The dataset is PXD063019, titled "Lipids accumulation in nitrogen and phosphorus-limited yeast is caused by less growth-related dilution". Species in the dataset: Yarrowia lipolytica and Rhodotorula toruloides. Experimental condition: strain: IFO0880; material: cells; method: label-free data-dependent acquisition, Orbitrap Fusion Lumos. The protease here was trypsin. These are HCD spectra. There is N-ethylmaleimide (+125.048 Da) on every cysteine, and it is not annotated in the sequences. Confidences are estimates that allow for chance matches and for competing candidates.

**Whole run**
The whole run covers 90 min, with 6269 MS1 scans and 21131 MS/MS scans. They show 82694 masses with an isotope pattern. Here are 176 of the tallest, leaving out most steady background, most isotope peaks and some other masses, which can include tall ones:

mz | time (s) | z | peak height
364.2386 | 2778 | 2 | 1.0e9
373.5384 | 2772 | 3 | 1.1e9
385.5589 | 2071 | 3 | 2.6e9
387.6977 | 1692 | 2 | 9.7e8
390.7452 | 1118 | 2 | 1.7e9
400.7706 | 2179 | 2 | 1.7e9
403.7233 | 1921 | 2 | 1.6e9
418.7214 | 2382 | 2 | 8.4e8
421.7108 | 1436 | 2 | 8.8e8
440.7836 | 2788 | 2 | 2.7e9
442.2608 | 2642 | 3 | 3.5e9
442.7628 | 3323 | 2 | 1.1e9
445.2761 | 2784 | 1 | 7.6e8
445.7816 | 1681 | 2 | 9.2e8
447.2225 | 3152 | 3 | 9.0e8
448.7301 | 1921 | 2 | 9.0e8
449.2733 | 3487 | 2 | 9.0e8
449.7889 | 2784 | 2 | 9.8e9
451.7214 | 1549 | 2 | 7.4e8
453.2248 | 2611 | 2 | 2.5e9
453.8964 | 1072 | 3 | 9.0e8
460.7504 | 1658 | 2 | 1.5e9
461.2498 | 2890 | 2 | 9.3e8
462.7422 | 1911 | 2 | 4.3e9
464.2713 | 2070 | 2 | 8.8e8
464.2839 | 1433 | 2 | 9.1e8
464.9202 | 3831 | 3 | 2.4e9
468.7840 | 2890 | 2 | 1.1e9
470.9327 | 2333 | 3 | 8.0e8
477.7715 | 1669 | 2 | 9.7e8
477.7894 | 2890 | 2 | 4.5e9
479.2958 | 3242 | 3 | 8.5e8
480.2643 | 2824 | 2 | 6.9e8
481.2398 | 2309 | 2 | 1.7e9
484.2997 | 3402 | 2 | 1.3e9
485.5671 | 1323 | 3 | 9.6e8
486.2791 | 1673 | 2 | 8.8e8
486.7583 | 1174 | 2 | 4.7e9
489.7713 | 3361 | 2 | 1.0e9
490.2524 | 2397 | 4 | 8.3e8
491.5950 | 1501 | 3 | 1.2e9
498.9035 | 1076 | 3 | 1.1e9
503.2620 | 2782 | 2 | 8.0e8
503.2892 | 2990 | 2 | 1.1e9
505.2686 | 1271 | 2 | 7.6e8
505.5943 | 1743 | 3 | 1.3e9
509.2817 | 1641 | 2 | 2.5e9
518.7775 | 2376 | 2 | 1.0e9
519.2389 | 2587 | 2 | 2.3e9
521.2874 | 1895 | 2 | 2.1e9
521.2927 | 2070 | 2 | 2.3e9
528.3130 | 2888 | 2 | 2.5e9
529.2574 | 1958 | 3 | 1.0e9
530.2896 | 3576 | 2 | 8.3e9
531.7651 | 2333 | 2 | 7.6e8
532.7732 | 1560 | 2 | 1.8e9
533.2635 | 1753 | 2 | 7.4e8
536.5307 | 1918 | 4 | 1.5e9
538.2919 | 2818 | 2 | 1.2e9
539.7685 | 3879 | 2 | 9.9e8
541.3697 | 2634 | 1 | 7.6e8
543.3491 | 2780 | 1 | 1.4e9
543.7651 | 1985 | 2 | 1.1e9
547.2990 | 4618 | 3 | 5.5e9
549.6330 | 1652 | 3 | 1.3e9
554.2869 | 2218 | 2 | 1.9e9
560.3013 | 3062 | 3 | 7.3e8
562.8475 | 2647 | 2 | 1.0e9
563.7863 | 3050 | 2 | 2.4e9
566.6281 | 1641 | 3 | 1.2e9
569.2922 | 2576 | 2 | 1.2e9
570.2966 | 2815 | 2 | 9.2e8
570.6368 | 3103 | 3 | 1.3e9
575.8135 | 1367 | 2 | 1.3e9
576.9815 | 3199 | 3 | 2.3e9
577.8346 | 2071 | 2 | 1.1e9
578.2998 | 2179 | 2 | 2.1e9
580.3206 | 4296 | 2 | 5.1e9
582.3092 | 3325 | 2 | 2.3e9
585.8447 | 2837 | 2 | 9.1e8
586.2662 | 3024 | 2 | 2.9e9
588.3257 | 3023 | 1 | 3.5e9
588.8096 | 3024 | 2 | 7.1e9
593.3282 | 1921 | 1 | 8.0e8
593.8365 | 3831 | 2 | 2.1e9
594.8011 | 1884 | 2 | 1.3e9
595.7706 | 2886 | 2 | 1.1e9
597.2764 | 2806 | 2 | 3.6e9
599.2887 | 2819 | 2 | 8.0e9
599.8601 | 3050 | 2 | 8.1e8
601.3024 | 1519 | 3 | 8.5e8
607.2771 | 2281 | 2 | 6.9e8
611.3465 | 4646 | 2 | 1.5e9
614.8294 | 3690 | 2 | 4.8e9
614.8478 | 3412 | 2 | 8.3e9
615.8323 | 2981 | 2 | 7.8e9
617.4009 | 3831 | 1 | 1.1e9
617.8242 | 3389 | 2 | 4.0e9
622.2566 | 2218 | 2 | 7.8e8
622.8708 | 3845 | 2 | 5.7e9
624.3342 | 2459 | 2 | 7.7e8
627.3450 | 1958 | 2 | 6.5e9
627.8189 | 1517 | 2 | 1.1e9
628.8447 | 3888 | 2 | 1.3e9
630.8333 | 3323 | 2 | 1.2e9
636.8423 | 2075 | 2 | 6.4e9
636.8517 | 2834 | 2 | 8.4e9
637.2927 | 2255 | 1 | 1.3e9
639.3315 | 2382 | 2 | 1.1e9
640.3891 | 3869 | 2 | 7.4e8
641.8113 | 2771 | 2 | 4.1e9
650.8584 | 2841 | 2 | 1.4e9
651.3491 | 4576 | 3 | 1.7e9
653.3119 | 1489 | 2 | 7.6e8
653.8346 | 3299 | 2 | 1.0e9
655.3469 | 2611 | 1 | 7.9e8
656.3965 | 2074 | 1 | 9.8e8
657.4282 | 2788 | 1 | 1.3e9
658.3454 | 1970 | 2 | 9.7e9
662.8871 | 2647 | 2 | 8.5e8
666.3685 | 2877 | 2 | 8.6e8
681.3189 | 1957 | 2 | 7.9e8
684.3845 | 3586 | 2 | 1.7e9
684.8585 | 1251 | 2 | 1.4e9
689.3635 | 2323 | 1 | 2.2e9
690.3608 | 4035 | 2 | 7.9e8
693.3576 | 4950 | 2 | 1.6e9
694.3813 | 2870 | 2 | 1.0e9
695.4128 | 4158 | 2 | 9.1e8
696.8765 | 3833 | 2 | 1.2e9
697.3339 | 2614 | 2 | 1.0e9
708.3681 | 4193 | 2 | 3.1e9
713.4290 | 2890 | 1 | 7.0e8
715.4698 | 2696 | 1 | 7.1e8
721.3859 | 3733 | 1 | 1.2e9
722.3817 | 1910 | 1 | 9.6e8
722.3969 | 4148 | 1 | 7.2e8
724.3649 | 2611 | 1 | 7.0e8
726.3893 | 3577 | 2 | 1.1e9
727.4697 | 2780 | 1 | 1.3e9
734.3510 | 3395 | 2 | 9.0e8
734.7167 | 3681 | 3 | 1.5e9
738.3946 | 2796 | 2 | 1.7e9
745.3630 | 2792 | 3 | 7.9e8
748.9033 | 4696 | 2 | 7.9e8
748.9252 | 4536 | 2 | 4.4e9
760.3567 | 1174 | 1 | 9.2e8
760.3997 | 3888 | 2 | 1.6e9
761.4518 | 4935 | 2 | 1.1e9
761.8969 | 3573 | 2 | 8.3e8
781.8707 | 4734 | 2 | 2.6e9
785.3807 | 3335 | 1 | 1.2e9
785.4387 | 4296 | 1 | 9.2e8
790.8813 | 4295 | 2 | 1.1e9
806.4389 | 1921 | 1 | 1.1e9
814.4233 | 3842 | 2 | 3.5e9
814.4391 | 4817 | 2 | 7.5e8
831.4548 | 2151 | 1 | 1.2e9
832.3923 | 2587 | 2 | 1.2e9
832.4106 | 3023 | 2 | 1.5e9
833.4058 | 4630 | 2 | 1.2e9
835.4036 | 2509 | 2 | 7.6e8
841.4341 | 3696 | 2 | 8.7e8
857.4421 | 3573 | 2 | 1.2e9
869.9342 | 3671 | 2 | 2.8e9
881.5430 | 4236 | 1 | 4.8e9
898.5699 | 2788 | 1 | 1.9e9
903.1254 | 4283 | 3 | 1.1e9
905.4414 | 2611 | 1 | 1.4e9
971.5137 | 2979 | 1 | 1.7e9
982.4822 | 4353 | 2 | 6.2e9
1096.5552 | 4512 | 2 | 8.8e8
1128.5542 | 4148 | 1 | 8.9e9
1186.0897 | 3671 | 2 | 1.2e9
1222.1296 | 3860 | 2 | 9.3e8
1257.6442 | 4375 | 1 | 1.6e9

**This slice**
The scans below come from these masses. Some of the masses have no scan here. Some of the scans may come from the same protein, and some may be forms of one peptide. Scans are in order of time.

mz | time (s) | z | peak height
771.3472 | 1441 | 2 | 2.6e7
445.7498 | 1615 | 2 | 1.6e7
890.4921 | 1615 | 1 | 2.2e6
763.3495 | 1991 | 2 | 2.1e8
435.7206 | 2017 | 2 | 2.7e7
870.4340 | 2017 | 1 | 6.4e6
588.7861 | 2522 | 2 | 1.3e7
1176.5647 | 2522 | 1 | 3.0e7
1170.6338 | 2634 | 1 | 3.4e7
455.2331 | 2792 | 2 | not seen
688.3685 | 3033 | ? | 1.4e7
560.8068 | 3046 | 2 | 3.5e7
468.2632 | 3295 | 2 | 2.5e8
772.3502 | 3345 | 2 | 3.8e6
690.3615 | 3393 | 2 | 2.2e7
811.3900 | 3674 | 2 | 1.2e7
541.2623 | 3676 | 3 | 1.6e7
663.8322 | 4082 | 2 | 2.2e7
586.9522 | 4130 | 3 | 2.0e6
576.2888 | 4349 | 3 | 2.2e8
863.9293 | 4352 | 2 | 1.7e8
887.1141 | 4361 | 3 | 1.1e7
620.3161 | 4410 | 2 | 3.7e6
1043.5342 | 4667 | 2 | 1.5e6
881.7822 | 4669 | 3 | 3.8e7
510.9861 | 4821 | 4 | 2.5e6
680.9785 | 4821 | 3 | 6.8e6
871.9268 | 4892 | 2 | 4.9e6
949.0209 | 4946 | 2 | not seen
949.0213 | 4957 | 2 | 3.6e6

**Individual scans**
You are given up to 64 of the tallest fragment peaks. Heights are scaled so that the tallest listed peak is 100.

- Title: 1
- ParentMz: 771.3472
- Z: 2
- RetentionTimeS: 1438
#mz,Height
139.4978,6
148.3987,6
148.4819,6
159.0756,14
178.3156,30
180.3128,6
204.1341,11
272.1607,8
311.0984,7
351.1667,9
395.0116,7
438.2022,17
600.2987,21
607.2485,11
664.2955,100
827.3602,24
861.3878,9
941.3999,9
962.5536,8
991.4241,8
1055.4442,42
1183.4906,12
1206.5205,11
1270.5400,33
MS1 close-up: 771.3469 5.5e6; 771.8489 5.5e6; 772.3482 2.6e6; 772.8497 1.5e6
Call: SAISQNNYPESM(+15.99)GK - very high
Protein: BY PROTMAP: gi|472581343|gb|EMS19082.1| Sec14-like protein [Rhodosporidium toruloides NP11] gi|647395472|emb|CDR36909.1| RHTO0S02e08416g1_1 [Rhodosporidium toruloides] (FGENESH: predicted gene_8.224, A0A0K3CHT4)
Fragment annotation:
| m/z | ion |
|---|---|
| 159.0756 | b2 |
| 204.1341 | y2 |
| 272.1607 | b3 |
| 351.1667 | y3 |
| 438.2022 | y4 |
| 600.2987 | y6-CH4SO |
| 664.2955 | y6 |
| 827.3602 | y7 |
| 861.3878 | b8-NH3 |
| 941.3999 | y8 |
| 1055.4442 | y9 |
| 1183.4906 | y10 |
| 1270.5400 | y11 |

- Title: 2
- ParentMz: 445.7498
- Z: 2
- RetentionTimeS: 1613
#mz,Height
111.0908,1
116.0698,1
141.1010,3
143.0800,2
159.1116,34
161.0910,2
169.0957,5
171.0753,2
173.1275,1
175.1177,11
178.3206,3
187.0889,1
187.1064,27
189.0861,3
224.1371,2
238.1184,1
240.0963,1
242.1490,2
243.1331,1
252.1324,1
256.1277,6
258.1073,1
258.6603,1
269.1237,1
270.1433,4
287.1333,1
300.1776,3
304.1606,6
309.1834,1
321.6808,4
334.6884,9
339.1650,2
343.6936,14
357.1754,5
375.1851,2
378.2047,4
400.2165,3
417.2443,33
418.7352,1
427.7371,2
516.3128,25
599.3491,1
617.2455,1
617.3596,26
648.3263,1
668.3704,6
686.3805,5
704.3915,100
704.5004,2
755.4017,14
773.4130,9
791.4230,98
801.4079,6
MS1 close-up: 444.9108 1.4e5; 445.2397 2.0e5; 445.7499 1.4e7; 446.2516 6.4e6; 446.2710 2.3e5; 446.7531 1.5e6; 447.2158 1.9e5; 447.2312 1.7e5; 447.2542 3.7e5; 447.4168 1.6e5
Call: VSSTVLER - very high
Protein: proline--tRNA ligase (RHTO0S_13e01662g, A0A061BIG2)
Fragment annotation:
| m/z | ion |
|---|---|
| 159.1116 | a2 |
| 161.0910 | int. ST-CO |
| 169.0957 | b2-H2O |
| 171.0753 | int. ST-H2O |
| 175.1177 | y1 |
| 187.1064 | b2 |
| 189.0861 | int. ST |
| 243.1331 | int. LE |
| 256.1277 | b3-H2O |
| 258.6603 | y4++ |
| 287.1333 | y2-NH3 |
| 300.1776 | y5-H2O++ |
| 304.1606 | y2 |
| 309.1834 | y5++ |
| 343.6936 | y6-H2O++ |
| 357.1754 | b4-H2O |
| 375.1851 | b4 |
| 400.2165 | y3-NH3 |
| 417.2443 | y3 |
| 516.3128 | y4 |
| 599.3491 | y5-H2O |
| 617.3596 | y5 |
| 686.3805 | y6-H2O |
| 704.3915 | y6 |
| 773.4130 | y7-H2O |
| 791.4230 | y7 |

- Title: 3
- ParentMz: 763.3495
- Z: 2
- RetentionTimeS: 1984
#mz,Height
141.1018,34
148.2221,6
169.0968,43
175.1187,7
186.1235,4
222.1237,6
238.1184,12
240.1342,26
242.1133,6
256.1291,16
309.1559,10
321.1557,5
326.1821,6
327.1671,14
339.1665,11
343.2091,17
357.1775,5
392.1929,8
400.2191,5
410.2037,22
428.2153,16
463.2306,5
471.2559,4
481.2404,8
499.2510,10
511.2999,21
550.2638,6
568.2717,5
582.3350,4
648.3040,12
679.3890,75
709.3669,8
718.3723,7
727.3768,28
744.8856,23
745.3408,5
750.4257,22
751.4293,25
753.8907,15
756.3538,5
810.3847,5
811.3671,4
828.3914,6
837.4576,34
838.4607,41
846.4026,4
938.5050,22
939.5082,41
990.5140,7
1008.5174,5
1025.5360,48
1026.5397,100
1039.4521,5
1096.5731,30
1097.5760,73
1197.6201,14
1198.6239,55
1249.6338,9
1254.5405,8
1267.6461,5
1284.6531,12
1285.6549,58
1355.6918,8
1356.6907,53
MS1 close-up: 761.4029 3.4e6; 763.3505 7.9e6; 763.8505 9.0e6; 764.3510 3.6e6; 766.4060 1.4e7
Compared with scan 1, the neutral mass is about 16.00 Da lighter. Moved by the same mass: scan 1's y6 to 648.3040, y7 to 811.3671, y9 to 1039.4521, y11 to 1254.5405.
Call: SAISQNNYPESMGK - low
Protein: BY PROTMAP: gi|472581343|gb|EMS19082.1| Sec14-like protein [Rhodosporidium toruloides NP11] gi|647395472|emb|CDR36909.1| RHTO0S02e08416g1_1 [Rhodosporidium toruloides] (FGENESH: predicted gene_8.224, A0A0K3CHT4), if the peptide is right
Fragment annotation:
| m/z | ion |
|---|---|
| 186.1235 | y2-H2O |
| 648.3040 | y6 |
| 811.3671 | y7 |
| 1039.4521 | y9 |
| 1254.5405 | y11 |

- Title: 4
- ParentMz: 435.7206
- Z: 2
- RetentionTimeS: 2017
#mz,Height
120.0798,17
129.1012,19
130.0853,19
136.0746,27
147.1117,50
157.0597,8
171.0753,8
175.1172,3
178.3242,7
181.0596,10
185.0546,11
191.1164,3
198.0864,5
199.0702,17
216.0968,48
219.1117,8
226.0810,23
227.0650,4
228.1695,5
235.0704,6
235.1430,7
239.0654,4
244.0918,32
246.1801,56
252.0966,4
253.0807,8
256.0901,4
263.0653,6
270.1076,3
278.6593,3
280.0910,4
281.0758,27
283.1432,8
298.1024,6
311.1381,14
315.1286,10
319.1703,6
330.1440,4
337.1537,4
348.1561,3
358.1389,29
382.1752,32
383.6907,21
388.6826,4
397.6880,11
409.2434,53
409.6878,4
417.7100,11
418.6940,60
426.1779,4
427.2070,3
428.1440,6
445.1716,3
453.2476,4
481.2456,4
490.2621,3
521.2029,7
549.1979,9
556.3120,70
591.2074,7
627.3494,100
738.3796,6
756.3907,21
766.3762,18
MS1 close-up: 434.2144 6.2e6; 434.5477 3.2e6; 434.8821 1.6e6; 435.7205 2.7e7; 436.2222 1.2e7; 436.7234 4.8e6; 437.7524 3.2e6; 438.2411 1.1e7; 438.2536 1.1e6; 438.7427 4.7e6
Call: NEAFYVK - very high
Protein: Glucosamine 6-phosphate N-acetyltransferase (FGENESH: predicted gene_2.496, A0A0K3CE61)
Fragment annotation:
| m/z | ion |
|---|---|
| 120.0798 | imm(F) |
| 129.1012 | y1-H2O |
| 130.0853 | y1-NH3 |
| 136.0746 | imm(Y) |
| 147.1117 | y1 |
| 191.1164 | int. AF-CO |
| 216.0968 | a2 |
| 219.1117 | int. AF |
| 226.0810 | b2-H2O |
| 227.0650 | b2-NH3 |
| 228.1695 | y2-H2O |
| 244.0918 | b2 |
| 246.1801 | y2 |
| 278.6593 | y4++ |
| 283.1432 | int. FY-CO |
| 298.1024 | b3-NH3 |
| 311.1381 | int. FY |
| 315.1286 | b3 |
| 330.1440 | int. EAF-H2O |
| 348.1561 | int. EAF |
| 382.1752 | int. AFY |
| 409.2434 | y3 |
| 427.2070 | p-NH3++ |
| 445.1716 | b4-NH3 |
| 481.2456 | int. AFYV |
| 556.3120 | y4 |
| 627.3494 | y5 |
| 738.3796 | y6-H2O |
| 756.3907 | y6 |

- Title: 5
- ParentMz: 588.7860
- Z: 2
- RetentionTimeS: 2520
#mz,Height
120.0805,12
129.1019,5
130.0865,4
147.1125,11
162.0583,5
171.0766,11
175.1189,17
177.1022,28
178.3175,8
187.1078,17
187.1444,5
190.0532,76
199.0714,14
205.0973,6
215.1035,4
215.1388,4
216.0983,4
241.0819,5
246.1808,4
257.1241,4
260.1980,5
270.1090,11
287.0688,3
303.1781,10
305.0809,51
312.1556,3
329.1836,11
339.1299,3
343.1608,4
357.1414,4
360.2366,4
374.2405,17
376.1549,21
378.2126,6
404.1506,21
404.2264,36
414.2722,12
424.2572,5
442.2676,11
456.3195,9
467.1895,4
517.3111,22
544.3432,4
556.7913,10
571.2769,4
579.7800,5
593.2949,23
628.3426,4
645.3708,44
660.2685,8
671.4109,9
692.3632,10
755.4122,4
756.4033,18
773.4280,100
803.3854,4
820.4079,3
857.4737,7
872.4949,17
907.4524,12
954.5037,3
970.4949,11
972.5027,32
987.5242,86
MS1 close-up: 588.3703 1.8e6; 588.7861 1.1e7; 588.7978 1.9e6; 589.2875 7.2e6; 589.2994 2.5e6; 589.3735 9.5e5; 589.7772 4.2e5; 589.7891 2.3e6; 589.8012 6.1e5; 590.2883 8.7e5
Call: (+42.01)-M(+15.99)DVQQLTQR - very high
Protein: proline--tRNA ligase (RHTO0S_13e01662g, A0A061BIG2)
Fragment annotation:
| m/z | ion |
|---|---|
| 162.0583 | a1 |
| 175.1189 | y1 |
| 187.1078 | int. DV-CO |
| 187.1444 | int. LT-CO |
| 190.0532 | b1 |
| 215.1035 | int. DV |
| 215.1388 | int. LT |
| 241.0819 | b2-CH4SO |
| 257.1241 | int. QQ |
| 287.0688 | b2-H2O |
| 303.1781 | y2 |
| 305.0809 | b2 |
| 343.1608 | int. DVQ |
| 376.1549 | a3 |
| 378.2126 | y6-H2O++ |
| 404.1506 | b3 |
| 404.2264 | y3 |
| 517.3111 | y4 |
| 556.7913 | p-CH4SO++ |
| 579.7800 | p-H2O++ |
| 628.3426 | y5-NH3 |
| 645.3708 | y5 |
| 660.2685 | b5 |
| 755.4122 | y6-H2O |
| 756.4033 | y6-NH3 |
| 773.4280 | y6 |
| 872.4949 | y7 |
| 970.4949 | y8-NH3 |
| 987.5242 | y8 |

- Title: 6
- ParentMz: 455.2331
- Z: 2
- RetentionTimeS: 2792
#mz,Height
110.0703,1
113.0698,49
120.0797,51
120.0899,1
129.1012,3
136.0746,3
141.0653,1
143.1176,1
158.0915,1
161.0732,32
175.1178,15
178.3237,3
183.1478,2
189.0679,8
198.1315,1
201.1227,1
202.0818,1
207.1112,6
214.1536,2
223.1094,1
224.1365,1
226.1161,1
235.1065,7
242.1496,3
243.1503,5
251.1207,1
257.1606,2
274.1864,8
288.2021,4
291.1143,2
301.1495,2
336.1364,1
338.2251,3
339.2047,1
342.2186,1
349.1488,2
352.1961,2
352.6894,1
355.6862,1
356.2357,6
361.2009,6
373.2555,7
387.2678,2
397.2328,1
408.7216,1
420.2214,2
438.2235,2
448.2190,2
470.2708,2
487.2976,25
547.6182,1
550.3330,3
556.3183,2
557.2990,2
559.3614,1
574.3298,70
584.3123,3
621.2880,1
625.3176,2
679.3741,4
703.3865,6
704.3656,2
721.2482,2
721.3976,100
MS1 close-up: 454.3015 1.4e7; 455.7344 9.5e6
Call: GMFSNVVR - very high
Protein: non-specific serine/threonine protein kinase (RHTO0S_07e00474g, A0A061B6L4)
Fragment annotation:
| m/z | ion |
|---|---|
| 120.0797 | imm(F) |
| 158.0915 | y1-NH3 |
| 161.0732 | a2 |
| 175.1178 | y1 |
| 189.0679 | b2 |
| 202.0818 | int. SN |
| 207.1112 | int. FS-CO |
| 235.1065 | int. FS |
| 257.1606 | y2-NH3 |
| 274.1864 | y2 |
| 301.1495 | int. SNV |
| 336.1364 | b3 |
| 349.1488 | int. FSN |
| 352.1961 | y6-H2O++ |
| 352.6894 | y6-NH3++ |
| 361.2009 | y6++ |
| 373.2555 | y3 |
| 448.2190 | int. FSNV |
| 470.2708 | y4-NH3 |
| 487.2976 | y4 |
| 556.3183 | y5-H2O |
| 557.2990 | y5-NH3 |
| 574.3298 | y5 |
| 703.3865 | y6-H2O |
| 704.3656 | y6-NH3 |
| 721.3976 | y6 |

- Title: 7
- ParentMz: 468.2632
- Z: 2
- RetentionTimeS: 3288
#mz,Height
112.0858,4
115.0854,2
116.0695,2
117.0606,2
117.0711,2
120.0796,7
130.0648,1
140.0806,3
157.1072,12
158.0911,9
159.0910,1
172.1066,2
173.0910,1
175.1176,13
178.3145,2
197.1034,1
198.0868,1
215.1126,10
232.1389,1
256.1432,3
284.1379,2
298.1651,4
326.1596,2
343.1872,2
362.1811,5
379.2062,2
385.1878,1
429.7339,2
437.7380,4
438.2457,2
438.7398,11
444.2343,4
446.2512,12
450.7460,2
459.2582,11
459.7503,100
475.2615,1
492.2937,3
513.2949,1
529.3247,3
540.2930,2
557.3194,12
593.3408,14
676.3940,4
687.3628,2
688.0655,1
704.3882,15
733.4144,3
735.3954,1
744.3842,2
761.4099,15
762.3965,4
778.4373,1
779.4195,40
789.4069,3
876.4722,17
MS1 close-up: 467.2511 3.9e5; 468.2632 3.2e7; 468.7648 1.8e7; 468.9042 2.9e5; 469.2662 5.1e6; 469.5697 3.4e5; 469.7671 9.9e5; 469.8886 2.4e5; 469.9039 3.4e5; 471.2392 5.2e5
Call: RWTLFGR - very high
Protein: proline--tRNA ligase (RHTO0S_13e01662g, A0A061BIG2)
Fragment annotation:
| m/z | ion |
|---|---|
| 112.0858 | imm(R-NH3) |
| 120.0796 | imm(F) |
| 157.1072 | y1-H2O |
| 158.0911 | y1-NH3 |
| 159.0910 | imm(W) |
| 175.1176 | y1 |
| 215.1126 | y2-NH3 |
| 232.1389 | y2 |
| 326.1596 | b2-NH3 |
| 343.1872 | b2 |
| 362.1811 | y3-NH3 |
| 379.2062 | y3 |
| 444.2343 | b3 |
| 459.2582 | p-H2O++ |
| 459.7503 | p-NH3++ |
| 475.2615 | y4-NH3 |
| 492.2937 | y4 |
| 529.3247 | a4 |
| 540.2930 | b4-NH3 |
| 557.3194 | b4 |
| 593.3408 | y5 |
| 676.3940 | a5 |
| 687.3628 | b5-NH3 |
| 704.3882 | b5 |
| 733.4144 | a6 |
| 744.3842 | b6-NH3 |
| 761.4099 | b6 |
| 762.3965 | y6-NH3 |
| 779.4195 | y6 |

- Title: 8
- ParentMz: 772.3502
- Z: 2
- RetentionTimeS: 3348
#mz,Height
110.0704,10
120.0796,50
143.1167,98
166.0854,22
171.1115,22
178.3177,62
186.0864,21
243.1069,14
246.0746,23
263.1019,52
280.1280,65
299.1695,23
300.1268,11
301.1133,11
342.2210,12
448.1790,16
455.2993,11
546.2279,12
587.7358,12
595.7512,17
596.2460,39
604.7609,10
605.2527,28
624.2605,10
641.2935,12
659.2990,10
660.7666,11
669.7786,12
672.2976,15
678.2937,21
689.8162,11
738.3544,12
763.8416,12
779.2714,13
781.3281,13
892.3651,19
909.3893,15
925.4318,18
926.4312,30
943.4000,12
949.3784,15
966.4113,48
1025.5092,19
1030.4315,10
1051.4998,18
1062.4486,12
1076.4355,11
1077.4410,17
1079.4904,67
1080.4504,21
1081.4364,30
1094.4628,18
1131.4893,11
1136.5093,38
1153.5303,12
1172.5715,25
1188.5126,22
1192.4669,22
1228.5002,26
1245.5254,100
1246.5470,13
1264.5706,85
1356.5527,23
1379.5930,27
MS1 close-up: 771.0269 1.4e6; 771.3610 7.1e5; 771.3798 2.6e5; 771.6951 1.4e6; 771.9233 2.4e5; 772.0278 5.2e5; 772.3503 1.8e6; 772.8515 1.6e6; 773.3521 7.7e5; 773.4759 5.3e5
Call: GIQGGTSHCLGQNF - very high
Protein: proline--tRNA ligase (RHTO0S_13e01662g, A0A061BIG2)
Fragment annotation:
| m/z | ion |
|---|---|
| 110.0704 | imm(H) |
| 120.0796 | imm(F) |
| 143.1167 | a2 |
| 166.0854 | y1 |
| 171.1115 | b2 |
| 186.0864 | int. QG |
| 243.1069 | int. QN |
| 263.1019 | y2-NH3 |
| 280.1280 | y2 |
| 299.1695 | b3 |
| 300.1268 | int. GQN |
| 448.1790 | y4-NH3 |
| 678.2937 | y12-H2O++ |
| 689.8162 | b13++ |
| 738.3544 | b8 |
| 763.8416 | p-NH3++ |
| 943.4000 | y7 |
| 949.3784 | b9-NH3 |
| 966.4113 | b9 |
| 1030.4315 | y8 |
| 1051.4998 | a10 |
| 1062.4486 | b10-NH3 |
| 1079.4904 | b10 |
| 1131.4893 | y9 |
| 1136.5093 | b11 |
| 1188.5126 | y10 |
| 1228.5002 | y11-NH3 |
| 1245.5254 | y11 |
| 1246.5470 | b12-H2O |
| 1264.5706 | b12 |
| 1356.5527 | y12-NH3 |

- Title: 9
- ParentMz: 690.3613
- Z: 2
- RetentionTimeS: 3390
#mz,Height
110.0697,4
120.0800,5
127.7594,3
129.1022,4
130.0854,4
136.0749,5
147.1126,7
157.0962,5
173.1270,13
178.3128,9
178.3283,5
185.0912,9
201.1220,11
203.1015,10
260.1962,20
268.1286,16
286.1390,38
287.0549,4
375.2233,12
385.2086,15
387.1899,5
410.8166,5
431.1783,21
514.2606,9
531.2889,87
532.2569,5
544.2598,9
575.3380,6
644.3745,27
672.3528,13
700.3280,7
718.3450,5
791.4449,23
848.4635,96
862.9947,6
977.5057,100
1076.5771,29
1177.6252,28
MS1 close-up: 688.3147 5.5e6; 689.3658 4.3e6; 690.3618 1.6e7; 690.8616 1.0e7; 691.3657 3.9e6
Call: TTTVEGFIPTTGR - very high
Protein: proline--tRNA ligase (RHTO0S_13e01662g, A0A061BIG2)
Fragment annotation:
| m/z | ion |
|---|---|
| 120.0800 | imm(F) |
| 173.1270 | int. TV-CO |
| 185.0912 | b2-H2O |
| 201.1220 | int. TV |
| 203.1015 | b2 |
| 286.1390 | b3-H2O |
| 385.2086 | b4-H2O |
| 387.1899 | int. TVEG |
| 531.2889 | y5 |
| 532.2569 | b5 |
| 644.3745 | y6 |
| 718.3450 | b7-H2O |
| 791.4449 | y7 |
| 848.4635 | y8 |
| 977.5057 | y9 |
| 1076.5771 | y10 |
| 1177.6252 | y11 |

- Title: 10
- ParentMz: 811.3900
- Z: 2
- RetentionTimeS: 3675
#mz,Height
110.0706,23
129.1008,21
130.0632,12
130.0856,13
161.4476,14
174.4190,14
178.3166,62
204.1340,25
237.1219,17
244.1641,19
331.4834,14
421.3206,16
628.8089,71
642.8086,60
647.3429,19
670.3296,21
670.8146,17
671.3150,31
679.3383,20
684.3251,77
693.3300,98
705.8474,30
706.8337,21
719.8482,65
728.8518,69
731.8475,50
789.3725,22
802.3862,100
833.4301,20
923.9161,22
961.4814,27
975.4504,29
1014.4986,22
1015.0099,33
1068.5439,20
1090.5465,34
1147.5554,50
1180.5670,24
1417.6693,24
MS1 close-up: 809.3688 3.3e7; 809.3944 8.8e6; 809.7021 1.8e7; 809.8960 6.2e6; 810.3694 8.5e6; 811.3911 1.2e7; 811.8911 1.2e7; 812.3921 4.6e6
Call: TREFLWQEGHTAF - very high
Protein: proline--tRNA ligase (RHTO0S_13e01662g, A0A061BIG2)
Fragment annotation:
| m/z | ion |
|---|---|
| 110.0706 | imm(H) |
| 237.1219 | y2 |
| 642.8086 | b10++ |
| 647.3429 | b5 |
| 684.3251 | b11-H2O++ |
| 693.3300 | b11++ |
| 719.8482 | b12-H2O++ |
| 728.8518 | b12++ |
| 802.3862 | p-H2O++ |
| 833.4301 | b6 |
| 961.4814 | b7 |
| 975.4504 | y8 |
| 1090.5465 | b8 |
| 1147.5554 | b9 |

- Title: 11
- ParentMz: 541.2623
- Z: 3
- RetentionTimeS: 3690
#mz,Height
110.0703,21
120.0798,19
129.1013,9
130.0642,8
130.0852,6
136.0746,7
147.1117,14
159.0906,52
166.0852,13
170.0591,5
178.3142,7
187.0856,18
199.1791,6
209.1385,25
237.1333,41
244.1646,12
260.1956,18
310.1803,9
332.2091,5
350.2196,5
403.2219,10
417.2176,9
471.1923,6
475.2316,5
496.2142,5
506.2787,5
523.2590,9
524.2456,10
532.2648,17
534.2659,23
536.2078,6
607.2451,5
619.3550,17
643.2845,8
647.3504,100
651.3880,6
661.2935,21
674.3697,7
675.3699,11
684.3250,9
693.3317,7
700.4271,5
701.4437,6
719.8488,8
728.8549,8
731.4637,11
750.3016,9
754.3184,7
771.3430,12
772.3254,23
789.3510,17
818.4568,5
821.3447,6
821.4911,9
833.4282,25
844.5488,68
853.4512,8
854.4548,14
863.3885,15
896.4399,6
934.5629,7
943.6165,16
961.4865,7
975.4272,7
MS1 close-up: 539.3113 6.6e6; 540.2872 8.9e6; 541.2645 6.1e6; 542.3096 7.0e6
The same neutral mass as scan 10, at another charge and at about the same time. Shared peaks include scan 10's b5, b6, b7, b11++ and b12++.
Call: TREFLWQEGHTAF - very high
Protein: proline--tRNA ligase (RHTO0S_13e01662g, A0A061BIG2)
Fragment annotation:
| m/z | ion |
|---|---|
| 110.0703 | imm(H) |
| 120.0798 | imm(F) |
| 159.0906 | imm(W) |
| 166.0852 | y1 |
| 417.2176 | b6++ |
| 475.2316 | y4 |
| 534.2659 | b4 |
| 619.3550 | a5 |
| 643.2845 | y6-H2O |
| 647.3504 | b5 |
| 661.2935 | y6 |
| 684.3250 | b11-H2O++ |
| 693.3317 | b11++ |
| 719.8488 | b12-H2O++ |
| 728.8549 | b12++ |
| 771.3430 | y7-H2O |
| 772.3254 | y7-NH3 |
| 789.3510 | y7 |
| 833.4282 | b6 |
| 961.4865 | b7 |
| 975.4272 | y8 |

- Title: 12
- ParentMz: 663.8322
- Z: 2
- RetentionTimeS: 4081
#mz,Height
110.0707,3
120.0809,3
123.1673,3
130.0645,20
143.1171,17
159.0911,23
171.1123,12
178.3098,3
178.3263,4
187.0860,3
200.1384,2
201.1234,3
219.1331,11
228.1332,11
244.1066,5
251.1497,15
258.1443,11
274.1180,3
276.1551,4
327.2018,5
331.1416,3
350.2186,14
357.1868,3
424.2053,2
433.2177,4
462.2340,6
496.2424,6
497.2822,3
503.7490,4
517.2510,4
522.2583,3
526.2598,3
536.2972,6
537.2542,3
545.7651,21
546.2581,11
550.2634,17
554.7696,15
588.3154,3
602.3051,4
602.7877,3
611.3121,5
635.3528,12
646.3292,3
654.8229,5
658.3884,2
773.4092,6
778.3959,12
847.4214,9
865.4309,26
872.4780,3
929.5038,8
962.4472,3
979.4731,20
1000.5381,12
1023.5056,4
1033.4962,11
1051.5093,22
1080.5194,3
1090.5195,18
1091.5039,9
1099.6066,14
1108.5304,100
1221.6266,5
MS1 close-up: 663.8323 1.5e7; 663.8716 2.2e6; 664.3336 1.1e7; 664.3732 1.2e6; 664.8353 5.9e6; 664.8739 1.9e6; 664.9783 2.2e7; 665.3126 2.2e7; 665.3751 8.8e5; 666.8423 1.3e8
Call: LHVWQNSWGLS - very high
Protein: proline--tRNA ligase (RHTO0S_13e01662g, A0A061BIG2)
Fragment annotation:
| m/z | ion |
|---|---|
| 110.0707 | imm(H) |
| 143.1171 | int. GL-CO |
| 159.0911 | imm(W) |
| 171.1123 | int. GL |
| 201.1234 | y2-H2O |
| 219.1331 | y2 |
| 244.1066 | int. WG |
| 251.1497 | b2 |
| 258.1443 | y3-H2O |
| 274.1180 | int. SW |
| 276.1551 | y3 |
| 331.1416 | int. SWG |
| 350.2186 | b3 |
| 433.2177 | b7++ |
| 462.2340 | y4 |
| 517.2510 | b8-H2O++ |
| 526.2598 | b8++ |
| 536.2972 | b4 |
| 545.7651 | b9-H2O++ |
| 546.2581 | b9-NH3++ |
| 554.7696 | b9++ |
| 602.3051 | b10-H2O++ |
| 611.3121 | b10++ |
| 654.8229 | p-H2O++ |
| 778.3959 | b6 |
| 847.4214 | b7-H2O |
| 865.4309 | b7 |
| 1033.4962 | b8-H2O |
| 1051.5093 | b8 |
| 1090.5195 | b9-H2O |
| 1091.5039 | b9-NH3 |
| 1108.5304 | b9 |

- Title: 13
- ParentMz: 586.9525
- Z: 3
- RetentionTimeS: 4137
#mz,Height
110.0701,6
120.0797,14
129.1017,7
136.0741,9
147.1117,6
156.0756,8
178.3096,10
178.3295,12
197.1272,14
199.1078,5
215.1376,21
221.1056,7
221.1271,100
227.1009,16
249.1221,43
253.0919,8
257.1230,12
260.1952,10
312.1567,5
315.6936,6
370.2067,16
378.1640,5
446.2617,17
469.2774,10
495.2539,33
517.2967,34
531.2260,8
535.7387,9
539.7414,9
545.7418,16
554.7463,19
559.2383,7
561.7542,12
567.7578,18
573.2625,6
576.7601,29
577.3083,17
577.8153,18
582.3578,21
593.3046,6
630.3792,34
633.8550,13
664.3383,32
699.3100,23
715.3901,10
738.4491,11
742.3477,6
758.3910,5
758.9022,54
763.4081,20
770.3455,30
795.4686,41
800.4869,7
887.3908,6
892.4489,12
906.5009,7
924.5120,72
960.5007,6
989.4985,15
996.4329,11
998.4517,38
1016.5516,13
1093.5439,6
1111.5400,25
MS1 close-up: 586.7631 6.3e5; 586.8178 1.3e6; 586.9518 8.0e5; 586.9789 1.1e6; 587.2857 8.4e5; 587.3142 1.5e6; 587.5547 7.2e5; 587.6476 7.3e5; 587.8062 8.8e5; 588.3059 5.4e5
Call: DHIEGFAPEVAW(+31.99)VTR - high
Protein: proline--tRNA ligase (RHTO0S_13e01662g, A0A061BIG2)
Fragment annotation:
| m/z | ion |
|---|---|
| 110.0701 | imm(H) |
| 120.0797 | imm(F) |
| 253.0919 | b2 |
| 495.2539 | y8++ |
| 593.3046 | y4 |
| 664.3383 | y5 |
| 699.3100 | b6 |
| 742.3477 | b13++ |
| 763.4081 | y6 |
| 770.3455 | b7 |
| 892.4489 | y7 |
| 989.4985 | y8 |
| 996.4329 | b9 |

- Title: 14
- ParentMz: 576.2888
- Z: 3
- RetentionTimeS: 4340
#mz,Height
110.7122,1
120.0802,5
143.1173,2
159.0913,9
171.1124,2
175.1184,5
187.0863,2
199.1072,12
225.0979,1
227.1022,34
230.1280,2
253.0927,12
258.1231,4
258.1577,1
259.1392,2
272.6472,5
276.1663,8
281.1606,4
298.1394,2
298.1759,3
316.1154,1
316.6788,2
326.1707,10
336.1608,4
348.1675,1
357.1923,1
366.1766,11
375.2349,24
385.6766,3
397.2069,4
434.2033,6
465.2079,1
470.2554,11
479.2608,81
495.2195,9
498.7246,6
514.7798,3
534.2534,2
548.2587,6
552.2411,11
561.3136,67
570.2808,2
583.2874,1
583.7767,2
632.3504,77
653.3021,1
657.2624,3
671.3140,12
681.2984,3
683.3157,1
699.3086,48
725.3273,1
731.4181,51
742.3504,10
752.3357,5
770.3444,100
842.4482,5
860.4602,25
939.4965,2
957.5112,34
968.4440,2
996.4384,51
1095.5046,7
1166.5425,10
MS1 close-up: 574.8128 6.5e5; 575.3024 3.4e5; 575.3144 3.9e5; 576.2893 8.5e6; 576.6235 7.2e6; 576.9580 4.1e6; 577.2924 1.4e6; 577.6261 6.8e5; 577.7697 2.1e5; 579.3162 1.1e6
Compared with scan 13, this peptide measures about 31.99 Da lighter. The peaks in common include scan 13's b2, b6, b7 and b9. Moved by the same mass: that scan's y4 to 561.3136, y5 to 632.3504, y6 to 731.4181, y7 to 860.4602, y8 to 957.5112.
Call: DHIEGFAPEVAWVTR - very high
Protein: proline--tRNA ligase (RHTO0S_13e01662g, A0A061BIG2)
Fragment annotation:
| m/z | ion |
|---|---|
| 120.0802 | imm(F) |
| 143.1173 | int. VA-CO |
| 159.0913 | imm(W) |
| 171.1124 | int. VA |
| 175.1184 | y1 |
| 199.1072 | int. PE-CO |
| 225.0979 | a2 |
| 227.1022 | int. PE |
| 230.1280 | int. AW-CO |
| 253.0927 | b2 |
| 258.1231 | int. AW |
| 258.1577 | y2-H2O |
| 259.1392 | y2-NH3 |
| 272.6472 | y4-NH3++ |
| 276.1663 | y2 |
| 281.1606 | y4++ |
| 298.1394 | int. APE |
| 316.6788 | y5++ |
| 326.1707 | int. PEV |
| 348.1675 | b3-H2O |
| 357.1923 | int. VAW |
| 366.1766 | b3 |
| 375.2349 | y3 |
| 385.6766 | b7++ |
| 397.2069 | int. APEV |
| 434.2033 | b8++ |
| 470.2554 | y8-H2O++ |
| 479.2608 | y8++ |
| 495.2195 | b4 |
| 498.7246 | b9++ |
| 514.7798 | y9++ |
| 548.2587 | b10++ |
| 552.2411 | b5 |
| 561.3136 | y4 |
| 570.2808 | p-H2O+++ |
| 583.2874 | int. PEVAW |
| 583.7767 | b11++ |
| 632.3504 | y5 |
| 671.3140 | a6 |
| 681.2984 | b6-H2O |
| 699.3086 | b6 |
| 731.4181 | y6 |
| 742.3504 | a7 |
| 752.3357 | b7-H2O |
| 770.3444 | b7 |
| 842.4482 | y7-H2O |
| 860.4602 | y7 |
| 939.4965 | y8-H2O |
| 957.5112 | y8 |
| 968.4440 | a9 |
| 996.4384 | b9 |
| 1095.5046 | b10 |
| 1166.5425 | b11 |

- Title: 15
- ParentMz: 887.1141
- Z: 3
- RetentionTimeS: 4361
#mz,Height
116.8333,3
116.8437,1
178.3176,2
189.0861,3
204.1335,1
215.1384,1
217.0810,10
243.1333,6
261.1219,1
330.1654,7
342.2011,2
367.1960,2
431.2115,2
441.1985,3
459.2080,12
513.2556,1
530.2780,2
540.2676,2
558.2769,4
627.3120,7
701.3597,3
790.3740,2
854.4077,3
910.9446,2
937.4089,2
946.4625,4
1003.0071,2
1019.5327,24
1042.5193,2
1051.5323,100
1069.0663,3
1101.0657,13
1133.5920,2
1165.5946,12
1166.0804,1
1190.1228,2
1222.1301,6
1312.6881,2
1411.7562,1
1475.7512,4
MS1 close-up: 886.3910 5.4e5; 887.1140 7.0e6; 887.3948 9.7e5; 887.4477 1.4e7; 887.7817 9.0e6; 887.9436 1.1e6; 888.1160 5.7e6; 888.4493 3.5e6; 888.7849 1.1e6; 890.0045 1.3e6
Call: SELEVPIAIRPTSETVM(+15.99)YPYYGK - very high
Protein: proline--tRNA ligase (RHTO0S_13e01662g, A0A061BIG2)
Fragment annotation:
| m/z | ion |
|---|---|
| 189.0861 | a2 |
| 204.1335 | y2 |
| 215.1384 | int. EL-CO |
| 217.0810 | b2 |
| 243.1333 | int. EL |
| 261.1219 | int. YP |
| 330.1654 | b3 |
| 342.2011 | int. LEV |
| 367.1960 | y3 |
| 431.2115 | a4 |
| 441.1985 | b4-H2O |
| 459.2080 | b4 |
| 530.2780 | a5 |
| 540.2676 | b5-H2O |
| 558.2769 | b5 |
| 627.3120 | y5 |
| 790.3740 | y6 |
| 854.4077 | y14++ |
| 910.9446 | y15++ |
| 937.4089 | y7 |
| 946.4625 | y16++ |
| 1003.0071 | y17++ |
| 1019.5327 | y18-CH4SO++ |
| 1042.5193 | y18-H2O++ |
| 1051.5323 | y18++ |
| 1069.0663 | y19-CH4SO++ |
| 1101.0657 | y19++ |
| 1133.5920 | y20-CH4SO++ |
| 1165.5946 | y20++ |
| 1190.1228 | y21-CH4SO++ |
| 1222.1301 | y21++ |

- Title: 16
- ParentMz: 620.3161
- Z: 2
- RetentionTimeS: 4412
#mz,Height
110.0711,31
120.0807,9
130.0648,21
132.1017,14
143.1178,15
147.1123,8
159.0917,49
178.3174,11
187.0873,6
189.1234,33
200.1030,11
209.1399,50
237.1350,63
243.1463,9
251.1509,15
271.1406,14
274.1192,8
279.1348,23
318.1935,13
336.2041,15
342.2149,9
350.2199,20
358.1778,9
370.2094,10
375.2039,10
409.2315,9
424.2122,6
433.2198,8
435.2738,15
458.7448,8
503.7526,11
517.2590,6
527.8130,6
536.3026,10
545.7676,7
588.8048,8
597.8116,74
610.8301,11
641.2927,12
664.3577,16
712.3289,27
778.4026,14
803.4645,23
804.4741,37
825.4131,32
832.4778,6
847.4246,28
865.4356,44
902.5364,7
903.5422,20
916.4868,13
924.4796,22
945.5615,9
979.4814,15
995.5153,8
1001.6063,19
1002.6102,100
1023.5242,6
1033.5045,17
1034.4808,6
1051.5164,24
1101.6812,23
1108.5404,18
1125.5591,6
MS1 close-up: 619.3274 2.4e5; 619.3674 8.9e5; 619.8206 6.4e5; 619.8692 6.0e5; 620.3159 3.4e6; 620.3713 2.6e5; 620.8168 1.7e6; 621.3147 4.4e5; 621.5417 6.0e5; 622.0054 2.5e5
Against scan 12, the neutral mass is about 87.03 Da lighter. Recurring here: that scan's b2, b3, b4, b6, b7, b7++, b8 and b9. Moved by the same mass: that scan's y2 to 132.1017 (y1 here), y3 to 189.1234 (y2 here), y4 to 375.2039 (y3 here).
Call: LHVWQNSWGL - very high
Protein: proline--tRNA ligase (RHTO0S_13e01662g, A0A061BIG2)
Fragment annotation:
| m/z | ion |
|---|---|
| 110.0711 | imm(H) |
| 132.1017 | y1 |
| 159.0917 | imm(W) |
| 189.1234 | y2 |
| 251.1509 | b2 |
| 350.2199 | b3 |
| 375.2039 | y3 |
| 424.2122 | b7-H2O++ |
| 433.2198 | b7++ |
| 517.2590 | b8-H2O++ |
| 536.3026 | b4 |
| 545.7676 | b9-H2O++ |
| 664.3577 | b5 |
| 778.4026 | b6 |
| 847.4246 | b7-H2O |
| 865.4356 | b7 |
| 1023.5242 | a8 |
| 1033.5045 | b8-H2O |
| 1034.4808 | b8-NH3 |
| 1051.5164 | b8 |
| 1108.5404 | b9 |

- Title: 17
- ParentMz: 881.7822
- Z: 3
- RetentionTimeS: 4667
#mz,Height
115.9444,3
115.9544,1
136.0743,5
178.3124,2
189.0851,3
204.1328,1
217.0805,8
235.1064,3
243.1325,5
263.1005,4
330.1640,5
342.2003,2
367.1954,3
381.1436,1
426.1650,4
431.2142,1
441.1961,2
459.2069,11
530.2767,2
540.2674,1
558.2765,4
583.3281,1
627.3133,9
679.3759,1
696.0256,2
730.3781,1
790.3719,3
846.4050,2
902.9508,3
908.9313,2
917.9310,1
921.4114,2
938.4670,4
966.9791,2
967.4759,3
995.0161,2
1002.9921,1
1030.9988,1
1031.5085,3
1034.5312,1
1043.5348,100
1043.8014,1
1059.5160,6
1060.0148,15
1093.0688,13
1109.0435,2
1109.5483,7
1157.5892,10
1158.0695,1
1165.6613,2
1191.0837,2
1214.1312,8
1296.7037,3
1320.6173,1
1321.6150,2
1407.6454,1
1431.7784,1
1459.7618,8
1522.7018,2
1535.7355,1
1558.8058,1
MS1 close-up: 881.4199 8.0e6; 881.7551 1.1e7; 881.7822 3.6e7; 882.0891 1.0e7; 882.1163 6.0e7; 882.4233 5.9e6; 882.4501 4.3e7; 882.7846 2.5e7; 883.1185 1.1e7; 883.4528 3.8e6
Against scan 15, the neutral mass is about 16.00 Da lighter. Shared peaks include scan 15's b2, b3, b4, b5, y2, y3, y5 and y6. Moved by the same mass, divided by the ion's charge: scan 15's y7 to 921.4114, y14++ to 846.4050, y15++ to 902.9508, y16++ to 938.4670, y17++ to 995.0161.
Call: SELEVPIAIRPTSETVMYPYYGK - very high
Protein: proline--tRNA ligase (RHTO0S_13e01662g, A0A061BIG2)
Fragment annotation:
| m/z | ion |
|---|---|
| 136.0743 | imm(Y) |
| 189.0851 | a2 |
| 204.1328 | y2 |
| 217.0805 | b2 |
| 243.1325 | int. EL |
| 330.1640 | b3 |
| 342.2003 | int. LEV |
| 367.1954 | y3 |
| 431.2142 | a4 |
| 441.1961 | b4-H2O |
| 459.2069 | b4 |
| 530.2767 | a5 |
| 540.2674 | b5-H2O |
| 558.2765 | b5 |
| 627.3133 | y5 |
| 790.3719 | y6 |
| 846.4050 | y14++ |
| 902.9508 | y15++ |
| 921.4114 | y7 |
| 938.4670 | y16++ |
| 995.0161 | y17++ |
| 1034.5312 | y18-H2O++ |
| 1043.5348 | y18++ |
| 1093.0688 | y19++ |
| 1157.5892 | y20++ |
| 1214.1312 | y21++ |
Looks chimeric with: DFYVGGAVQAINSPEHYDYVELR [z=3] - b2 263.1005, b3 426.1650, y5 679.3759, y10 1320.6173, y11 1407.6454

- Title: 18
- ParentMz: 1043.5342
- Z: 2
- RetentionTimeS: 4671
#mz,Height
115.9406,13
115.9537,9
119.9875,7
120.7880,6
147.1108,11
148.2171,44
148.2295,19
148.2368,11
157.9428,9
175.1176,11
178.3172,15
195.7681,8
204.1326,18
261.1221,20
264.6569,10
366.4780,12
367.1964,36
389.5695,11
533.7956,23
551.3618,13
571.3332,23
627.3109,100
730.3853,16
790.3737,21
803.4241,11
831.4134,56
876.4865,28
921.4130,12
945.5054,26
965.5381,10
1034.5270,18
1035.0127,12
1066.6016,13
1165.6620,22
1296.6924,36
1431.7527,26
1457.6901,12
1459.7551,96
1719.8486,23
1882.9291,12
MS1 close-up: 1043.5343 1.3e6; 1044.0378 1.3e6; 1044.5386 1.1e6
Against scan 17, this peptide measures about 557.27 Da lighter. The peaks in common include that scan's y2, y3, y5, y6 and y7.
Call: PIAIRPTSETVMYPYYGK - very high
Protein: proline--tRNA ligase (RHTO0S_13e01662g, A0A061BIG2)
Fragment annotation:
| m/z | ion |
|---|---|
| 147.1108 | y1 |
| 204.1326 | y2 |
| 261.1221 | int. YP |
| 367.1964 | y3 |
| 533.7956 | b10++ |
| 551.3618 | b5 |
| 627.3109 | y5 |
| 730.3853 | b13++ |
| 790.3737 | y6 |
| 921.4130 | y7 |
| 965.5381 | b9 |
| 1034.5270 | p-H2O++ |
| 1035.0127 | p-NH3++ |
| 1165.6620 | b11 |
| 1296.6924 | b12 |
| 1431.7527 | a13 |
| 1459.7551 | b13 |
| 1882.9291 | b16 |

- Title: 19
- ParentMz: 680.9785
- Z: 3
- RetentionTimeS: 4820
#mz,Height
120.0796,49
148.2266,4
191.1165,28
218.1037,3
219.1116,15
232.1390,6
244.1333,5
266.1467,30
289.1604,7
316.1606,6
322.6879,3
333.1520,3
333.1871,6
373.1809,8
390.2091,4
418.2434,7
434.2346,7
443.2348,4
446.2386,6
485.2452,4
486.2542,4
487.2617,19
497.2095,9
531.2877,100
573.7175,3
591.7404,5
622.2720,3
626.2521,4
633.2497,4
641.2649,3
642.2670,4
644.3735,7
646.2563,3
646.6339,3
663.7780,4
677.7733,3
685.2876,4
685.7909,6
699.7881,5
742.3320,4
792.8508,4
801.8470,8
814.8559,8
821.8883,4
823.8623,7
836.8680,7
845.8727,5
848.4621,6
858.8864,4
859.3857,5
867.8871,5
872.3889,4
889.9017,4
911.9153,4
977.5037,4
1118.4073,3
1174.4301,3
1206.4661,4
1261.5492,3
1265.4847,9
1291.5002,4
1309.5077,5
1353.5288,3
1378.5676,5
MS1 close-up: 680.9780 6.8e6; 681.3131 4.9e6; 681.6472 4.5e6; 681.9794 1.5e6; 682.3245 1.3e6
Against scan 9, the neutral mass is about 661.21 Da heavier. Recurring here: that scan's y5, y6 and y8.
Call: FAGGLYTTTVEGFIPTTGR with an iron(III) ion in place of three protons (+52.911 Da); the site is not settled - high
Protein: proline--tRNA ligase (RHTO0S_13e01662g, A0A061BIG2)
Fragment annotation:
| m/z | ion |
|---|---|
| 120.0796 | imm(F) |
| 191.1165 | a2 |
| 219.1116 | b2 |
| 232.1390 | y2 |
| 266.1467 | y5++ |
| 316.1606 | y3-NH3 |
| 322.6879 | y6++ |
| 333.1520 | b4 |
| 333.1871 | y3 |
| 418.2434 | a5 |
| 434.2346 | y4 |
| 446.2386 | b5 |
| 531.2877 | y5 |
| 644.3735 | y6 |
| 845.8727 | y15-H2O++ |
| 848.4621 | y8 |
| 911.9153 | y17++ |

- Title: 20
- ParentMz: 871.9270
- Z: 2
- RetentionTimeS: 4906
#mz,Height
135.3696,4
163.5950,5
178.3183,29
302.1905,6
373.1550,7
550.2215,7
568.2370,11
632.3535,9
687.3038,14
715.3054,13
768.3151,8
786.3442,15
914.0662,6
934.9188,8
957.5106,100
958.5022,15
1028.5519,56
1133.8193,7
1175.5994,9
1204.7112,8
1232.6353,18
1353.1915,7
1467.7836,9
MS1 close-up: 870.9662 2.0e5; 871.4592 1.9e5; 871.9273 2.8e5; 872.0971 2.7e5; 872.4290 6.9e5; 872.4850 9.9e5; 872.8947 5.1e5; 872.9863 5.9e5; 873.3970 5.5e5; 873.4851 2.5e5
Call: DH(+15.99)IEGFAPEVAWVTR - very low
Protein: proline--tRNA ligase (RHTO0S_13e01662g, A0A061BIG2), if the peptide is right
Fragment annotation:
| m/z | ion |
|---|---|
| 550.2215 | b5-H2O |
| 568.2370 | b5 |
| 632.3535 | y5 |
| 715.3054 | b6 |
| 786.3442 | b7 |
| 957.5106 | y8 |
| 1028.5519 | y9 |
| 1232.6353 | y11 |

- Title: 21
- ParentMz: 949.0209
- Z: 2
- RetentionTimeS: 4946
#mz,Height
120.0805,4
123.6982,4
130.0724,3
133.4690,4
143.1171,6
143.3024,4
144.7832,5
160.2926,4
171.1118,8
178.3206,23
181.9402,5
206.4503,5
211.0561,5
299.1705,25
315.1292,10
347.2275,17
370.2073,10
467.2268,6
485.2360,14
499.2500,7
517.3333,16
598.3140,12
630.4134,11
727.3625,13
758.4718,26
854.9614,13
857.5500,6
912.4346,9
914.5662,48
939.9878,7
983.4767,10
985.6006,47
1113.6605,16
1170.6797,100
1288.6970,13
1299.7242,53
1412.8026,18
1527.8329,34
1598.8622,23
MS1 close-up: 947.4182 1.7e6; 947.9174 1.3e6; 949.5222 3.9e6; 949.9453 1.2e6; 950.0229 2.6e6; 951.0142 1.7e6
Call: VAQADLEGQAGVQLGLTVK - very high
Protein: proline--tRNA ligase (RHTO0S_13e01662g, A0A061BIG2)
Fragment annotation:
| m/z | ion |
|---|---|
| 143.1171 | a2 |
| 171.1118 | b2 |
| 299.1705 | b3 |
| 315.1292 | int. QAD |
| 347.2275 | y3 |
| 370.2073 | b4 |
| 467.2268 | b5-H2O |
| 485.2360 | b5 |
| 517.3333 | y5 |
| 598.3140 | b6 |
| 630.4134 | y6 |
| 727.3625 | b7 |
| 758.4718 | y7 |
| 854.9614 | y17-H2O++ |
| 857.5500 | y8 |
| 912.4346 | b9 |
| 914.5662 | y9 |
| 983.4767 | b10 |
| 985.6006 | y10 |
| 1113.6605 | y11 |
| 1170.6797 | y12 |
| 1299.7242 | y13 |
| 1412.8026 | y14 |
| 1527.8329 | y15 |
| 1598.8622 | y16 |

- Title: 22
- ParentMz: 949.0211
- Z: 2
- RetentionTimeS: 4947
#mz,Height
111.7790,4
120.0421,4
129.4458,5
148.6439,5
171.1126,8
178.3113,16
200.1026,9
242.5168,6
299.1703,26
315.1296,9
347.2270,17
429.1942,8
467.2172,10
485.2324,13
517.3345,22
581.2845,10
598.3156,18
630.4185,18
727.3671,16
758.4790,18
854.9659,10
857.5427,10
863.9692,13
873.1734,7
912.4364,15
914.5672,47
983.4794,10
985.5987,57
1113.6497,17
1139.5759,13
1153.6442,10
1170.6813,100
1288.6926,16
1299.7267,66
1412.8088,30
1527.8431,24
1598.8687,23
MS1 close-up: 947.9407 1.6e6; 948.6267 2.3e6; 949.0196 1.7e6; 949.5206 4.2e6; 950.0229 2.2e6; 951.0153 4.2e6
Same precursor as scan 21 and at about the same time. Recurring here: that scan's y9, y10, y11, y12, y13, y14, y15 and y16.
Call: VAQADLEGQAGVQLGLTVK - very high
Protein: proline--tRNA ligase (RHTO0S_13e01662g, A0A061BIG2)
Fragment annotation:
| m/z | ion |
|---|---|
| 171.1126 | b2 |
| 200.1026 | int. AQ |
| 299.1703 | b3 |
| 315.1296 | int. QAD |
| 347.2270 | y3 |
| 429.1942 | int. ADLE |
| 467.2172 | b5-H2O |
| 485.2324 | b5 |
| 517.3345 | y5 |
| 581.2845 | b6-NH3 |
| 598.3156 | b6 |
| 630.4185 | y6 |
| 727.3671 | b7 |
| 758.4790 | y7 |
| 854.9659 | y17-H2O++ |
| 857.5427 | y8 |
| 863.9692 | y17++ |
| 912.4364 | b9 |
| 914.5672 | y9 |
| 983.4794 | b10 |
| 985.5987 | y10 |
| 1113.6497 | y11 |
| 1139.5759 | b12 |
| 1153.6442 | y12-NH3 |
| 1170.6813 | y12 |
| 1299.7267 | y13 |
| 1412.8088 | y14 |
| 1527.8431 | y15 |
| 1598.8687 | y16 |

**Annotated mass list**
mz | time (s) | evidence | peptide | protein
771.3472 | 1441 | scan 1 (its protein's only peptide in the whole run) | SAISQNNYPESM(+15.99)GK | BY PROTMAP: gi|472581343|gb|EMS19082.1| Sec14-like protein [Rhodosporidium toruloides NP11] gi|647395472|emb|CDR36909.1| RHTO0S02e08416g1_1 [Rhodosporidium toruloides] (A0A0K3CHT4) (rests on one peptide)
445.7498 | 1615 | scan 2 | VSSTVLER | proline--tRNA ligase (A0A061BIG2)
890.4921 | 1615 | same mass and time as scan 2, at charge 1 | VSSTVLER | proline--tRNA ligase (A0A061BIG2)
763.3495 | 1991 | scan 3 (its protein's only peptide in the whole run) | SAISQNNYPESMGK (uncertain) | BY PROTMAP: gi|472581343|gb|EMS19082.1| Sec14-like protein [Rhodosporidium toruloides NP11] gi|647395472|emb|CDR36909.1| RHTO0S02e08416g1_1 [Rhodosporidium toruloides] (A0A0K3CHT4), if the peptide is right (rests on one peptide)
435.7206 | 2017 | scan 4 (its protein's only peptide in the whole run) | NEAFYVK | Glucosamine 6-phosphate N-acetyltransferase (A0A0K3CE61) (rests on one peptide)
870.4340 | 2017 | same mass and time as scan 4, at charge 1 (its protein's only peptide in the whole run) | NEAFYVK | Glucosamine 6-phosphate N-acetyltransferase (A0A0K3CE61) (rests on one peptide)
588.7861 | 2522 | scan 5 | (+42.01)-M(+15.99)DVQQLTQR | proline--tRNA ligase (A0A061BIG2)
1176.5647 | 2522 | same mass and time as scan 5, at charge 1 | (+42.01)-M(+15.99)DVQQLTQR | proline--tRNA ligase (A0A061BIG2)
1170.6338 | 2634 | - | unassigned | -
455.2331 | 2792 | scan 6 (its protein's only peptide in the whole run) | GMFSNVVR | non-specific serine/threonine protein kinase (A0A061B6L4) (rests on one peptide)
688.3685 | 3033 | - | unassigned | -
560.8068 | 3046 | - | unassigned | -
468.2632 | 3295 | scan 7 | RWTLFGR | proline--tRNA ligase (A0A061BIG2)
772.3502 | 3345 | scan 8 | GIQGGTSHCLGQNF | proline--tRNA ligase (A0A061BIG2)
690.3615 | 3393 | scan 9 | TTTVEGFIPTTGR | proline--tRNA ligase (A0A061BIG2)
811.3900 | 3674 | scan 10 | TREFLWQEGHTAF | proline--tRNA ligase (A0A061BIG2)
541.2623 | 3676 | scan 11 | TREFLWQEGHTAF | proline--tRNA ligase (A0A061BIG2)
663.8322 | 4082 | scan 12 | LHVWQNSWGLS | proline--tRNA ligase (A0A061BIG2)
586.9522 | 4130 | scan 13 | DHIEGFAPEVAW(+31.99)VTR | proline--tRNA ligase (A0A061BIG2)
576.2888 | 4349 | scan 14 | DHIEGFAPEVAWVTR | proline--tRNA ligase (A0A061BIG2)
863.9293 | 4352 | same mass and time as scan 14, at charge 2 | DHIEGFAPEVAWVTR | proline--tRNA ligase (A0A061BIG2)
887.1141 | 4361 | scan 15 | SELEVPIAIRPTSETVM(+15.99)YPYYGK | proline--tRNA ligase (A0A061BIG2)
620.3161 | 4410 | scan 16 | LHVWQNSWGL | proline--tRNA ligase (A0A061BIG2)
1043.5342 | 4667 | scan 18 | PIAIRPTSETVMYPYYGK | proline--tRNA ligase (A0A061BIG2)
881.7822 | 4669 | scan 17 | SELEVPIAIRPTSETVMYPYYGK | proline--tRNA ligase (A0A061BIG2)
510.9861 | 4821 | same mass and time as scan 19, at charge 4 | FAGGLYTTTVEGFIPTTGR and an iron(III) ion in place of three protons (+52.911 Da), position not fixed by the fragments | proline--tRNA ligase (A0A061BIG2)
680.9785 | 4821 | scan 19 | FAGGLYTTTVEGFIPTTGR with an iron(III) ion in place of three protons (+52.911 Da) (unlocalised) | proline--tRNA ligase (A0A061BIG2)
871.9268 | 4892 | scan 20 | DH(+15.99)IEGFAPEVAWVTR (only a guess) | proline--tRNA ligase (A0A061BIG2), if the peptide is right
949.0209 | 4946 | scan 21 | VAQADLEGQAGVQLGLTVK | proline--tRNA ligase (A0A061BIG2)
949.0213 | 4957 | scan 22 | VAQADLEGQAGVQLGLTVK | proline--tRNA ligase (A0A061BIG2)

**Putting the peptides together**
- Scans 2, 5, 7, 8, 9, 10, 11, 12, 13, 14, 15, 16, 17, 18, 19, 21 and 22: 13 peptides of proline--tRNA ligase (RHTO0S_13e01662g, A0A061BIG2). These scans cover residues 1-9, 194-212, 276-283, 286-300, 304-326, 358-370, 410-442, 461-471 and 703-709 of its 711 residues. Scan 20 may belong here too.